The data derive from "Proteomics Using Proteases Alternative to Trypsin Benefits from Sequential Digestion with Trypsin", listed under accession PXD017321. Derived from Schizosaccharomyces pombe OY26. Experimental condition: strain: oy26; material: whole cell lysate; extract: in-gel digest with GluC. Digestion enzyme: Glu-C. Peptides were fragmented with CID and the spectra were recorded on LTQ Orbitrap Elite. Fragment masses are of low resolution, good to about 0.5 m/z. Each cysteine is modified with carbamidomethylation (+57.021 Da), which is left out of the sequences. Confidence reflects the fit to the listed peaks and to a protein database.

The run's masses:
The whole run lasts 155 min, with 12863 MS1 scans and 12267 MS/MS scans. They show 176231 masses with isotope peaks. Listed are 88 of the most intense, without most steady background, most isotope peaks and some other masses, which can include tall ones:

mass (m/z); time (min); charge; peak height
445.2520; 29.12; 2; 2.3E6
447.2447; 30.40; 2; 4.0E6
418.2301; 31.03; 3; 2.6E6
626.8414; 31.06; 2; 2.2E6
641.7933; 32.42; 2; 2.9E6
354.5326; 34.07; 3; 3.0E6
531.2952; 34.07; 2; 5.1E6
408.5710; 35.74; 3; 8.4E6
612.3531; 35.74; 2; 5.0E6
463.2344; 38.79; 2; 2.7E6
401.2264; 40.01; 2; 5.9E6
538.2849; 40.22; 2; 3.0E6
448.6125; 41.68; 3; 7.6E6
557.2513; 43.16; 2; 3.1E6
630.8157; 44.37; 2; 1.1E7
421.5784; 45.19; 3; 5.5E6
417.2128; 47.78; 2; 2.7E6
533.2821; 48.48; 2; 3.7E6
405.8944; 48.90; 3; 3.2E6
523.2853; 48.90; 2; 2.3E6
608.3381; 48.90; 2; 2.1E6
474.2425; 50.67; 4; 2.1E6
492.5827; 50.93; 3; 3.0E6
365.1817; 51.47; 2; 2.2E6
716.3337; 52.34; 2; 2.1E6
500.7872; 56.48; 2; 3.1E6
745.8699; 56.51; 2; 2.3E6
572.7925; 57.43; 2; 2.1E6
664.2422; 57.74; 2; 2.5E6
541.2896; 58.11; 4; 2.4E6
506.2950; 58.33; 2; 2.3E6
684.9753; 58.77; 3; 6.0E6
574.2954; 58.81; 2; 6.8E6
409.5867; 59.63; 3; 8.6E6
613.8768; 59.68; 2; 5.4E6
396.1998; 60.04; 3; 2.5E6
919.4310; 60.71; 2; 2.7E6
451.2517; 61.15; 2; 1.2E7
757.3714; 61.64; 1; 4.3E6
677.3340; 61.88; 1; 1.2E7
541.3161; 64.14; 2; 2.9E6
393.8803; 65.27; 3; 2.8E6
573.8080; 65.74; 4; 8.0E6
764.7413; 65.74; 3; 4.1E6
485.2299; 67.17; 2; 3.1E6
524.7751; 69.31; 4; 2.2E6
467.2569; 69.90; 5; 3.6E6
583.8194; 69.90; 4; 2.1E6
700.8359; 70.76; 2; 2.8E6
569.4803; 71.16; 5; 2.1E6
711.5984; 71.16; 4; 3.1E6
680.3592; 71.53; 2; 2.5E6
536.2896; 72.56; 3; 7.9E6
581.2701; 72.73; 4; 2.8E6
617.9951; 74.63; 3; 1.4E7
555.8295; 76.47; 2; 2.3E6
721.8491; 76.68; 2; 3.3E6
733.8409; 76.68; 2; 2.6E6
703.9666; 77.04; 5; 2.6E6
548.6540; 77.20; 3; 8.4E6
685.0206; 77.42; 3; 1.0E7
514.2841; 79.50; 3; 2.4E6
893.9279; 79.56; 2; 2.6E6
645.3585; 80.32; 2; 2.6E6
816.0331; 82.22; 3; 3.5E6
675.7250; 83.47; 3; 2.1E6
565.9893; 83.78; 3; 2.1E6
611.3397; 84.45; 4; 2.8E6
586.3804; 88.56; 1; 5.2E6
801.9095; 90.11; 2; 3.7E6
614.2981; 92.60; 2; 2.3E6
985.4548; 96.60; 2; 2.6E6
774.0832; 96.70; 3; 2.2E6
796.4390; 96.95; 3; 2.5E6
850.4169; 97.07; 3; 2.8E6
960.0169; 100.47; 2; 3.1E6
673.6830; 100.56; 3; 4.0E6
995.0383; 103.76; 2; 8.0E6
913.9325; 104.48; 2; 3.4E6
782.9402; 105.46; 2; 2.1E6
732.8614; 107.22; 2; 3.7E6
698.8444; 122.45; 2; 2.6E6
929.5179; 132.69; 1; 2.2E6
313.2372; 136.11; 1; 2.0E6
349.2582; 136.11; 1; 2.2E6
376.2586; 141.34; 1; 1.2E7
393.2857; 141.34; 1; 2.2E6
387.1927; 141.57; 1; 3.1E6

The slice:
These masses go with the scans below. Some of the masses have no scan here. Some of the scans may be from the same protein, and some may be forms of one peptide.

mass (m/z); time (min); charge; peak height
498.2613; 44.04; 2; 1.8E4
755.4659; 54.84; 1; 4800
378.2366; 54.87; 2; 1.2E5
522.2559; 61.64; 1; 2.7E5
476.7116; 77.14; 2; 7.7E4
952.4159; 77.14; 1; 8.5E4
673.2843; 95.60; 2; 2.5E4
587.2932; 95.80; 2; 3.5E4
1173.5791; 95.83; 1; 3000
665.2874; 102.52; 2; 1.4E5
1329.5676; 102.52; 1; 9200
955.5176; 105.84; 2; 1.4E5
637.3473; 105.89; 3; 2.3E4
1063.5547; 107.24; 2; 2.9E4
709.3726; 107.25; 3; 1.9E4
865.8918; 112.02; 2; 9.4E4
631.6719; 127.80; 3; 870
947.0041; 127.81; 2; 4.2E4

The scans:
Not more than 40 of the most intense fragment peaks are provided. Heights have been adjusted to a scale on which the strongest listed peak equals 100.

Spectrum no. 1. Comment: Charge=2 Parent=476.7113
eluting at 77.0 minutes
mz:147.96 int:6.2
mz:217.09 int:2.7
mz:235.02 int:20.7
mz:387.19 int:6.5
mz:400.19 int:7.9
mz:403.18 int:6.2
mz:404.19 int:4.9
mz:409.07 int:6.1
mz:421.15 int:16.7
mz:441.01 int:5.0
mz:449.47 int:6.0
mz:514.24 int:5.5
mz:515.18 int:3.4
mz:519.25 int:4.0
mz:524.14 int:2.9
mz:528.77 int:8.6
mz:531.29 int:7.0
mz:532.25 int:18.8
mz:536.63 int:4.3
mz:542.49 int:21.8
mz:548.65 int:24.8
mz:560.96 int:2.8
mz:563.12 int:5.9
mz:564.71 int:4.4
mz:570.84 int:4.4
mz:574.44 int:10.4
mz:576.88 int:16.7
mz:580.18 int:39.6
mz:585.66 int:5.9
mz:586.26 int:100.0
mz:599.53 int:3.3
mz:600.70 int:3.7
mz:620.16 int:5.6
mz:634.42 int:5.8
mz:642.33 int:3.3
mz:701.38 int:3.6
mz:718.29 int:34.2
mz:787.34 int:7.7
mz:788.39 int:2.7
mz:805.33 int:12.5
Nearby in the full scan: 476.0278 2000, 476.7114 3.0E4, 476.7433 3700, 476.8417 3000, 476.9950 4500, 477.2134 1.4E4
Candidate sequences:
1) QFQGAWSE, near certain, 98%
Labelled peaks: 147.96: y1 +E, 235.02: y2 +S, 421.15: y3 +W, 532.25: b5, 718.29: b6 +W, 805.33: b7 +S, 217.09: y2-H2O, 403.18: y3-H2O, 531.29: y5-H2O, 387.19: b3-NH3, 514.24: b5-H2O, 787.34: b7-H2O

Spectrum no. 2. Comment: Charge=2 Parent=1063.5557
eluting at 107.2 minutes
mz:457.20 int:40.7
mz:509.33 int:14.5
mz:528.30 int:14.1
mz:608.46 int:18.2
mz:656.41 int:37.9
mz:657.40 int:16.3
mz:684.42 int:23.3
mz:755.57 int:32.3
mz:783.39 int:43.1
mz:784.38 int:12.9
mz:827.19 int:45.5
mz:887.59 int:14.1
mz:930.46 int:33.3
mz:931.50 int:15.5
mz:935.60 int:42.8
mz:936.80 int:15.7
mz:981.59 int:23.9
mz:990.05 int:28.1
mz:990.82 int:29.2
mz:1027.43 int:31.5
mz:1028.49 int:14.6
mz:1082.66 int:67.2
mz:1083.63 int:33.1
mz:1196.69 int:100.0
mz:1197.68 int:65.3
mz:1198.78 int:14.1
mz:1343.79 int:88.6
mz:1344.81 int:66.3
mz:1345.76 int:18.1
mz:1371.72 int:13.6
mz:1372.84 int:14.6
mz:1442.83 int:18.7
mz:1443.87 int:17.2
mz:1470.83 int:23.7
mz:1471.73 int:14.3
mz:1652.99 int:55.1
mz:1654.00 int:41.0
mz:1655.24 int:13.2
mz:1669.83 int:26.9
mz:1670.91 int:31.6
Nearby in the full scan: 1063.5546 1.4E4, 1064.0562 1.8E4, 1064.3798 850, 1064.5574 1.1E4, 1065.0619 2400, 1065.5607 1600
Candidate sequences:
1) SEQEPLVFNPTEVKAPLVE, near certain, 99%
Labelled peaks: 528.30: y5, 656.41: y6 +K, 755.57: y7 +V, 1082.66: y10 +PTE, 1196.69: y11 +N, 1343.79: y12 +F, 1442.83: y13 +V, 1652.99: y15 +PL, 827.19: y15^2, 684.42: b6, 783.39: b7 +V, 930.46: b8 +F, 1371.72: b12, 1470.83: b13 +V, 1669.83: b15 +KA, 990.05: b18^2 +PLV, 457.20: b4-NH3 or y4, 657.40: y6 M+1, 784.38: b7 M+1, 931.50: b8 M+1, 1083.63: y10 M+1, 1197.68: y11 M+1, 1344.81: y12 M+1, 1372.84: b12 M+1, 1443.87: y13 M+1, 1471.73: b13 M+1, 1654.00: y15 M+1, 1670.91: b15 M+1

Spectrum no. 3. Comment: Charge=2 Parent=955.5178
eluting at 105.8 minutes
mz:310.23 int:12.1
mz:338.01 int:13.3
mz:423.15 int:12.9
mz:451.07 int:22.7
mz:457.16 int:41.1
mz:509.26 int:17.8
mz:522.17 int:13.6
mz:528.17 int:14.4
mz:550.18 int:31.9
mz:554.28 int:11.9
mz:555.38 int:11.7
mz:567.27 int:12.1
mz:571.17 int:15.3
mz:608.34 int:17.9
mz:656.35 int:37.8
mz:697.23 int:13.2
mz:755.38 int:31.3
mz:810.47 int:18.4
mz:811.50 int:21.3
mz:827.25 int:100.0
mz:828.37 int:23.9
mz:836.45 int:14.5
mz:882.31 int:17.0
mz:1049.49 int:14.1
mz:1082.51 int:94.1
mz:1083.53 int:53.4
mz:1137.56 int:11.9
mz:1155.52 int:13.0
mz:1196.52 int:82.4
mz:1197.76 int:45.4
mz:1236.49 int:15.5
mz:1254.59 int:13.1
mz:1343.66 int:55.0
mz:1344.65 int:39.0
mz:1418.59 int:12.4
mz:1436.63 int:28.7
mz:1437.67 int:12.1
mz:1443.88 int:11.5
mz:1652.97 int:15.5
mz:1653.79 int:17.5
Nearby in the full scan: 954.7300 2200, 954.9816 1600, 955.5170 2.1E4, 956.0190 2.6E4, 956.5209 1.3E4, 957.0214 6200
Against scan 2, the neutral mass is about 216.08 Da lighter. Shared peaks include scan 2's y5, y6, y7, y10, y11, y12, y15 and y15^2. Moved by the same mass: scan 2's b7 to 567.27 (b5 here), b12 to 1155.52 (b10 here), b13 to 1254.59 (b11 here).
Candidate sequences:
1) QEPLVFNPTEVKAPLVE, near certain, 99%
Labelled peaks: 457.16: y4, 528.17: y5 +A, 656.35: y6 +K, 755.38: y7 +V, 1082.51: y10 +PTE, 1196.52: y11 +N, 1343.66: y12 +F, 1652.97: y15 +PLV, 827.25: y15^2, 567.27: b5, 828.37: b7 +FN, 1155.52: b10 +PTE, 1254.59: b11 +V, 338.01: b3-NH3, 451.07: b4-NH3, 550.18: b5-NH3, 697.23: b6-NH3, 810.47: b7-H2O, 1137.56: b10-H2O, 1236.49: b11-H2O, 1436.63: b13-NH3, 1083.53: y10 M+1, 1344.65: y12 M+1, 1437.67: b13-NH3 M+1, 1653.79: y15 M+1

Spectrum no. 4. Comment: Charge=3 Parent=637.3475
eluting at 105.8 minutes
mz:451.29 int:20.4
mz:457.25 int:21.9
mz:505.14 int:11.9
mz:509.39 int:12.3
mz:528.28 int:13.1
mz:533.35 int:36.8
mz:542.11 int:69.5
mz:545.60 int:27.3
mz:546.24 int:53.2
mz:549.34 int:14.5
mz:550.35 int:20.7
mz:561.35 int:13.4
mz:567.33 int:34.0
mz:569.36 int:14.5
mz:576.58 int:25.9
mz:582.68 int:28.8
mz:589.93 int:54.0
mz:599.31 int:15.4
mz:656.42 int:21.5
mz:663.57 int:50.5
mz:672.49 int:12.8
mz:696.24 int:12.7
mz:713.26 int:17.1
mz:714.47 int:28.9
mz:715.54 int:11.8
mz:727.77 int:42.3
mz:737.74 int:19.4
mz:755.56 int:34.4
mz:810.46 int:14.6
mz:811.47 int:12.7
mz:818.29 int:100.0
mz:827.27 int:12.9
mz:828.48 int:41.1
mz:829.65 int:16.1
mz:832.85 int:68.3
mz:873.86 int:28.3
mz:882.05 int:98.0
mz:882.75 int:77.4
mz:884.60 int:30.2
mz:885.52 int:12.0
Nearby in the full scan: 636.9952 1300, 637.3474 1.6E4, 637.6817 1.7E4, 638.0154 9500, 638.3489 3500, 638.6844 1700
The same neutral mass as scan 3, at another charge and at about the same time. The peaks in common include that scan's b5, b7, y4, y5, y6, y7 and y15^2.
Candidate sequences:
1) QEPLVFNPTEVKAPLVE, near certain, 99%
Labelled peaks: 457.25: y4, 528.28: y5 +A, 656.42: y6 +K, 755.56: y7 +V, 884.60: y8 +E, 542.11: y10^2 +PT, 672.49: y12^2 +FN, 827.27: y15^2 +PLV, 567.33: b5, 714.47: b6 +F, 828.48: b7 +N, 727.77: b13^2, 832.85: b15^2 +PL, 882.05: b16^2 +V, 451.29: b4-NH3, 549.34: b5-H2O, 550.35: b5-NH3, 810.46: b7-H2O, 569.36: b10-H2O^2, 715.54: b6 M+1, 829.65: b7 M+1, 885.52: y8 M+1

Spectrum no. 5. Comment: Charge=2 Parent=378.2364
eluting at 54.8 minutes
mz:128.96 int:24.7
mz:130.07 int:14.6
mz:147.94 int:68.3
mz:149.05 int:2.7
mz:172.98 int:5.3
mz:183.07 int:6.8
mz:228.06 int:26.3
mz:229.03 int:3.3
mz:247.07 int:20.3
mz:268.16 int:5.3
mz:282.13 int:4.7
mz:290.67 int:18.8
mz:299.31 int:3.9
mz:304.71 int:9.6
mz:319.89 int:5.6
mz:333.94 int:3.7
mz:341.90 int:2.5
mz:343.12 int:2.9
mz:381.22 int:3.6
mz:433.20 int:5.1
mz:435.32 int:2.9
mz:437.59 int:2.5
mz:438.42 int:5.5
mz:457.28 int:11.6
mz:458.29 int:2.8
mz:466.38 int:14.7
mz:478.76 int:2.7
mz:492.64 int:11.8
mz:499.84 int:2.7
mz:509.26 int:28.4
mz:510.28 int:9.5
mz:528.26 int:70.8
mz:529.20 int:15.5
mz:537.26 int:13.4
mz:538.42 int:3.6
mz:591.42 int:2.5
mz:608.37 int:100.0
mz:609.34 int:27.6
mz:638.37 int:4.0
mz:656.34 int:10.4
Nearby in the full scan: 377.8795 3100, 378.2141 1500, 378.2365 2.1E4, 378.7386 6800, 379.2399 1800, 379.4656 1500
Relative to scan 4, this peptide measures about 1154.56 Da lighter. The peaks in common include that scan's y4, y5 and y6. Shifted by that mass, divided by the ion's charge: scan 4's b16^2 to 304.71 (b6^2 here).
Candidate sequences:
1) VKAPLVE, near certain, 99%
Labelled peaks: 147.94: y1 +E, 247.07: y2 +V, 457.28: y4 +PL, 528.26: y5 +A, 656.34: y6 +K, 228.06: b2 +VK, 509.26: b5 +APL, 608.37: b6 +V, 304.71: b6^2, 343.12: y3-NH3, 638.37: y6-H2O, 282.13: b3-NH3, 591.42: b6-NH3, 458.29: y4 M+1, 529.20: y5 M+1, 609.34: b6 M+1

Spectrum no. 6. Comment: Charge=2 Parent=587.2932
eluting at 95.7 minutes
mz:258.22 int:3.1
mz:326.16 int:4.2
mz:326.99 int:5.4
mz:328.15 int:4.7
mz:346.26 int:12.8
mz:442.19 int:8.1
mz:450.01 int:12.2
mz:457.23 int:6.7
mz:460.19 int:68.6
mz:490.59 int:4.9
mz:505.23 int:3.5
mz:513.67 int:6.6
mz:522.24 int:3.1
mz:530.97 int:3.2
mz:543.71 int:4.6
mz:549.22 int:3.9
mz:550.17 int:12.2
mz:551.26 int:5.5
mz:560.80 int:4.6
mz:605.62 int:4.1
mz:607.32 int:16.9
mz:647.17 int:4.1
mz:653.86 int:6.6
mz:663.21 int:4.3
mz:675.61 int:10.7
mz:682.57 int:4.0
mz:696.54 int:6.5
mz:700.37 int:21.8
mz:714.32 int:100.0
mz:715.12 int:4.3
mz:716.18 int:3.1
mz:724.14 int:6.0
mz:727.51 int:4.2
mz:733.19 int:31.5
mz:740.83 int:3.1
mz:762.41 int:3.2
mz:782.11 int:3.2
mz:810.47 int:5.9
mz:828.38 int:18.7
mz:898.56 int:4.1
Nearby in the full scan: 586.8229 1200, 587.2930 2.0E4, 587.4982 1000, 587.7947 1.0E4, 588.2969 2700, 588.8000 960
Against scan 3, the neutral mass is about 736.45 Da lighter. The peaks in common include scan 3's b7. Moved by the same mass: that scan's y10 to 346.26 (y3 here), y11 to 460.19 (y4 here), y12 to 607.32 (y5 here).
Candidate sequences:
1) QEPLVFNPTE, very likely, 90%
Labelled peaks: 346.26: y3 +PTE, 460.19: y4 +N, 607.32: y5 +F, 258.22: b2 +QE, 714.32: b6, 828.38: b7 +N, 442.19: y4-H2O, 549.22: b5-H2O, 550.17: b5-NH3, 810.47: b7-H2O, 551.26: b5-NH3 M+1, 715.12: b6 M+1

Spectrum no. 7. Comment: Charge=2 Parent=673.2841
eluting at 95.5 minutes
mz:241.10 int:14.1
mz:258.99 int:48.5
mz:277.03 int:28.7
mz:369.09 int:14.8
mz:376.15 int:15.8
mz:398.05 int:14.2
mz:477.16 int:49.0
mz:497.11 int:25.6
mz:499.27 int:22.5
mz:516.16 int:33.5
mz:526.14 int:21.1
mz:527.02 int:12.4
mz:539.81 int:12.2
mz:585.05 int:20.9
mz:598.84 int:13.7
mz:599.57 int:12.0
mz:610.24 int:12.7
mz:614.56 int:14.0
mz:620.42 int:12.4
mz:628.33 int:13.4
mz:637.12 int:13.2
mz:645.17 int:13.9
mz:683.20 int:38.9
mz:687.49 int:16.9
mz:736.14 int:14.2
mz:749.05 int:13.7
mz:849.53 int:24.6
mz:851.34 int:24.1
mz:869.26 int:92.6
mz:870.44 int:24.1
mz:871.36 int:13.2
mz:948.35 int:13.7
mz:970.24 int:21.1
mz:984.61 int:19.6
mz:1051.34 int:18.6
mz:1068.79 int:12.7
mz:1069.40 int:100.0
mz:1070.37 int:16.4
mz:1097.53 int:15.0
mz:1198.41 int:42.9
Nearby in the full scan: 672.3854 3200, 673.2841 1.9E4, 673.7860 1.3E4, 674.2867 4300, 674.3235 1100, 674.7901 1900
Candidate sequences:
1) M[Oxidation]SYVGEWTVEE, near certain, 98%
Labelled peaks: 277.03: y2 +EE, 376.15: y3 +V, 477.16: y4 +T, 948.35: y8, 1198.41: y10 +SY, 398.05: b3 +M[Oxidation]SY, 497.11: b4 +V, 683.20: b6 +GE, 869.26: b7 +W, 970.24: b8 +T, 1069.40: b9 +V, 258.99: y2-H2O, 645.17: y5-H2O, 851.34: b7-H2O, 1051.34: b9-H2O, 526.14: a5, 870.44: b7 M+1, 1070.37: b9 M+1

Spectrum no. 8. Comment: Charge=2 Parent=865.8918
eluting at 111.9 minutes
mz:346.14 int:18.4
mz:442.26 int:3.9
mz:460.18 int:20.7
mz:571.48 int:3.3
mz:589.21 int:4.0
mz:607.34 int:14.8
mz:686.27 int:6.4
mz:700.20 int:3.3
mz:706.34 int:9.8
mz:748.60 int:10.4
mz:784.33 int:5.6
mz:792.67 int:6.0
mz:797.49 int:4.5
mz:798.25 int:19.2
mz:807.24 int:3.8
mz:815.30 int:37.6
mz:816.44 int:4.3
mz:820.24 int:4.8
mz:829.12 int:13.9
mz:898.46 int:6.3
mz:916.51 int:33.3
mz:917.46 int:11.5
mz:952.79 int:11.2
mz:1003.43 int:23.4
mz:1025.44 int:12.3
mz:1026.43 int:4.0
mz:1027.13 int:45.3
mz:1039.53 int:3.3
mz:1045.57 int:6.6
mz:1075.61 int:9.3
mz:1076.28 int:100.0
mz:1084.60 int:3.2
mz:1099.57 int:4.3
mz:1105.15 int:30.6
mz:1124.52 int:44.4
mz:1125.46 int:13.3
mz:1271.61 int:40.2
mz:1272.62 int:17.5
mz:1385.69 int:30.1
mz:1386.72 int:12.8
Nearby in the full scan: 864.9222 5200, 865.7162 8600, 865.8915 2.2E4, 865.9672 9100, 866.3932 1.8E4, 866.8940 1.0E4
Against scan 6, the neutral mass is about 557.20 Da heavier. Shared peaks include scan 6's y3, y4 and y5. Moved by the same mass: that scan's b2 to 815.30 (b7 here), b6 to 1271.61 (b11 here), b7 to 1385.69 (b12 here).
Candidate sequences:
1) DPESEQEPLVFNPTE, very likely, 90%
Labelled peaks: 346.14: y3 +PTE, 460.18: y4 +N, 607.34: y5 +F, 706.34: y6 +V, 916.51: y8 +PL, 1045.57: y9 +E, 686.27: b6, 815.30: b7 +E, 1025.44: b9 +PL, 1124.52: b10 +V, 1271.61: b11 +F, 1385.69: b12 +N, 442.26: y4-H2O, 589.21: y5-H2O, 898.46: y8-H2O, 798.25: b7-NH3, 816.44: b7 M+1, 917.46: y8 M+1, 1026.43: b9 M+1, 1125.46: b10 M+1, 1272.62: b11 M+1, 1386.72: b12 M+1

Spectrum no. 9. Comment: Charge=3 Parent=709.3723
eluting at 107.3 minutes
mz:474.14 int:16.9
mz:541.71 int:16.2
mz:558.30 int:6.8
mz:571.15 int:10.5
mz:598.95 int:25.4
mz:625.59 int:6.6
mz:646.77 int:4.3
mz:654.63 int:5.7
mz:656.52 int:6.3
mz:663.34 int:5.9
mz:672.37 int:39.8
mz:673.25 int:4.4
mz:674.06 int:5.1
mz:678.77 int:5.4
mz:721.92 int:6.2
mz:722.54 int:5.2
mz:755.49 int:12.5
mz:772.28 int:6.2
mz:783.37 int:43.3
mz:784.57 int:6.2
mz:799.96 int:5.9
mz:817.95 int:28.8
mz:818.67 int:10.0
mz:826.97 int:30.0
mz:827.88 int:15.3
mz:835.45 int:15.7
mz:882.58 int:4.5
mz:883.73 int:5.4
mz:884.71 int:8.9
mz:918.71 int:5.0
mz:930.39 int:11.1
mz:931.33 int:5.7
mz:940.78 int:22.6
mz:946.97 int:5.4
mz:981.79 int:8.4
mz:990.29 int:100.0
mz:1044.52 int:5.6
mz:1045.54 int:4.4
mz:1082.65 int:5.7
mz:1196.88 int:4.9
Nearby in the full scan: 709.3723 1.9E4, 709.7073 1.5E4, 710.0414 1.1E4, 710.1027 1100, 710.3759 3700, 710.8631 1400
Same neutral mass as scan 2, at another charge and at about the same time. The peaks in common include scan 2's b7, b8, b18^2, y6, y7, y10 and y15^2.
Candidate sequences:
1) SEQEPLVFNPTEVKAPLVE, near certain, 99%
Labelled peaks: 656.52: y6, 755.49: y7 +V, 1082.65: y10 +PTE, 541.71: y10^2, 598.95: y11^2 +N, 672.37: y12^2 +F, 721.92: y13^2 +V, 826.97: y15^2 +PL, 474.14: b4, 783.37: b7 +PLV, 930.39: b8 +F, 1044.52: b9 +N, 799.96: b14^2, 835.45: b15^2 +A, 940.78: b17^2 +PL, 990.29: b18^2 +V, 663.34: y12-H2O^2, 817.95: y15-H2O^2, 882.58: y16-H2O^2, 571.15: b5 or b10^2, 931.33: b8 M+1, 1045.54: b9 M+1

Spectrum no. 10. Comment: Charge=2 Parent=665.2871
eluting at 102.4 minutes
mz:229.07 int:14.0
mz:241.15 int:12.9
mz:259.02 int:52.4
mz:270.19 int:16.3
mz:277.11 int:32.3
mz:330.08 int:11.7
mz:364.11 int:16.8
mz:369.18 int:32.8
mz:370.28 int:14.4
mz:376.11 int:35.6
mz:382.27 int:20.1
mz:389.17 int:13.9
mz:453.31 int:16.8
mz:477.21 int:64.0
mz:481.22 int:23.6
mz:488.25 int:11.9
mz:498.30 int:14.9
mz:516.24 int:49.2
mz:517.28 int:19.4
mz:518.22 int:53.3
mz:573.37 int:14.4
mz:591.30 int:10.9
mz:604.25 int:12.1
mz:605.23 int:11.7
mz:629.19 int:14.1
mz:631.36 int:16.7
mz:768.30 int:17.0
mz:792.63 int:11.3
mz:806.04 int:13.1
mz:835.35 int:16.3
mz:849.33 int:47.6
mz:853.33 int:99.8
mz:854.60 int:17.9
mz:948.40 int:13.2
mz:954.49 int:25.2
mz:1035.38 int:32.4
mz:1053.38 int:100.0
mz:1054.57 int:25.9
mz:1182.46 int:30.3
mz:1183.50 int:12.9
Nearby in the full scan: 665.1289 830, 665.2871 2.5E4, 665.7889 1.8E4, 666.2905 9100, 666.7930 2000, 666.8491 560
Against scan 7, this peptide measures about 15.99 Da lighter. Recurring here: that scan's y2, y3, y4 and y8. Shifted by that mass: that scan's b3 to 382.27, b4 to 481.22, b7 to 853.33, b8 to 954.49, b9 to 1053.38.
Candidate sequences:
1) MSYVGEWTVEE, near certain, 99%
Labelled peaks: 277.11: y2 +EE, 376.11: y3 +V, 477.21: y4 +T, 849.33: y7 +GEW, 948.40: y8 +V, 382.27: b3 +MSY, 481.22: b4 +V, 853.33: b7 +GEW, 954.49: b8 +T, 1053.38: b9 +V, 1182.46: b10 +E, 364.11: b3-H2O, 835.35: b7-H2O, 1035.38: b9-H2O, 1054.57: b9 M+1, 1183.50: b10 M+1

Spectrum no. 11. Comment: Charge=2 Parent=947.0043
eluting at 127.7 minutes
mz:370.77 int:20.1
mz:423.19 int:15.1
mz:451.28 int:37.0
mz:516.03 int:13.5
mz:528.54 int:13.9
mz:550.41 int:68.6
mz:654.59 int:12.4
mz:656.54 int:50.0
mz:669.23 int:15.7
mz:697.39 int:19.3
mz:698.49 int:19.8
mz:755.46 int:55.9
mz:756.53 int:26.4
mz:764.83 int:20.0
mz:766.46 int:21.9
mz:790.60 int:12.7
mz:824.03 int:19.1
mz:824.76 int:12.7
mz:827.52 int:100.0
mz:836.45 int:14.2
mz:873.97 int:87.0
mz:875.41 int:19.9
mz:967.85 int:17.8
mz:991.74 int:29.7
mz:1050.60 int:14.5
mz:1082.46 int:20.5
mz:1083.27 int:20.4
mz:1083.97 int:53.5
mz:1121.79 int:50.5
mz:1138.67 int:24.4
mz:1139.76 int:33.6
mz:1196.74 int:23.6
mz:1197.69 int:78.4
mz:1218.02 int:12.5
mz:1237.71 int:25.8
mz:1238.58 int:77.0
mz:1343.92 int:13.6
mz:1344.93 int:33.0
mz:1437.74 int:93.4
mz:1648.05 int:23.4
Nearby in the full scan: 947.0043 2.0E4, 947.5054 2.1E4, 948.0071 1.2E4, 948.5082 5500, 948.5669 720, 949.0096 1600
Compared with scan 4, this peptide measures about 17.03 Da lighter. Recurring here: that scan's y5, y6 and y7. Moved by the same mass, divided by the ion's charge: scan 4's b5 to 550.41, b6 to 697.39, b15^2 to 824.03.
Candidate sequences:
1) [Gln->pyro-Glu]-QEPLVFNPTEVKAPLVE, near certain, 99%
Labelled peaks: 528.54: y5, 656.54: y6 +K, 755.46: y7 +V, 1196.74: y11, 1343.92: y12 +F, 451.28: b4, 550.41: b5 +V, 697.39: b6 +F, 1138.67: b10, 1237.71: b11 +V, 824.03: b15^2, 756.53: y7 M+1

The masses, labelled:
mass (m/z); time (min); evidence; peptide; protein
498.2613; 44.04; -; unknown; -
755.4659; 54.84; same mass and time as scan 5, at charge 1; VKAPLVE; cal1
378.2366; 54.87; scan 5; VKAPLVE; cal1
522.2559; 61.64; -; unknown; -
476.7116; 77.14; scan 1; QFQGAWSE; cal1
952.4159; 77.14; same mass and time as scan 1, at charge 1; QFQGAWSE; cal1
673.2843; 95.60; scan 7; M[Oxidation]SYVGEWTVEE; cal1
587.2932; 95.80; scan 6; QEPLVFNPTE; cal1
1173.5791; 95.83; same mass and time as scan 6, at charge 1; QEPLVFNPTE; cal1
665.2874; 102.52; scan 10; MSYVGEWTVEE; cal1
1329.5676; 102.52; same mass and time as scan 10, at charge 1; MSYVGEWTVEE; cal1
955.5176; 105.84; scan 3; QEPLVFNPTEVKAPLVE; cal1
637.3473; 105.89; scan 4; QEPLVFNPTEVKAPLVE; cal1
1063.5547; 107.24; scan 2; SEQEPLVFNPTEVKAPLVE; cal1
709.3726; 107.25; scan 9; SEQEPLVFNPTEVKAPLVE; cal1
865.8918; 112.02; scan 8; DPESEQEPLVFNPTE; cal1
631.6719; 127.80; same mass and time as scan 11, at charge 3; [Gln->pyro-Glu]-QEPLVFNPTEVKAPLVE; cal1
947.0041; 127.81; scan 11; [Gln->pyro-Glu]-QEPLVFNPTEVKAPLVE; cal1

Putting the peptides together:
- Scans 1, 2, 3, 4, 5, 6, 7, 8, 9, 10 and 11: 7 peptides of Calnexin homolog (cal1, P36581). These scans cover residues 23-52 and 69-79 of its 560 residues.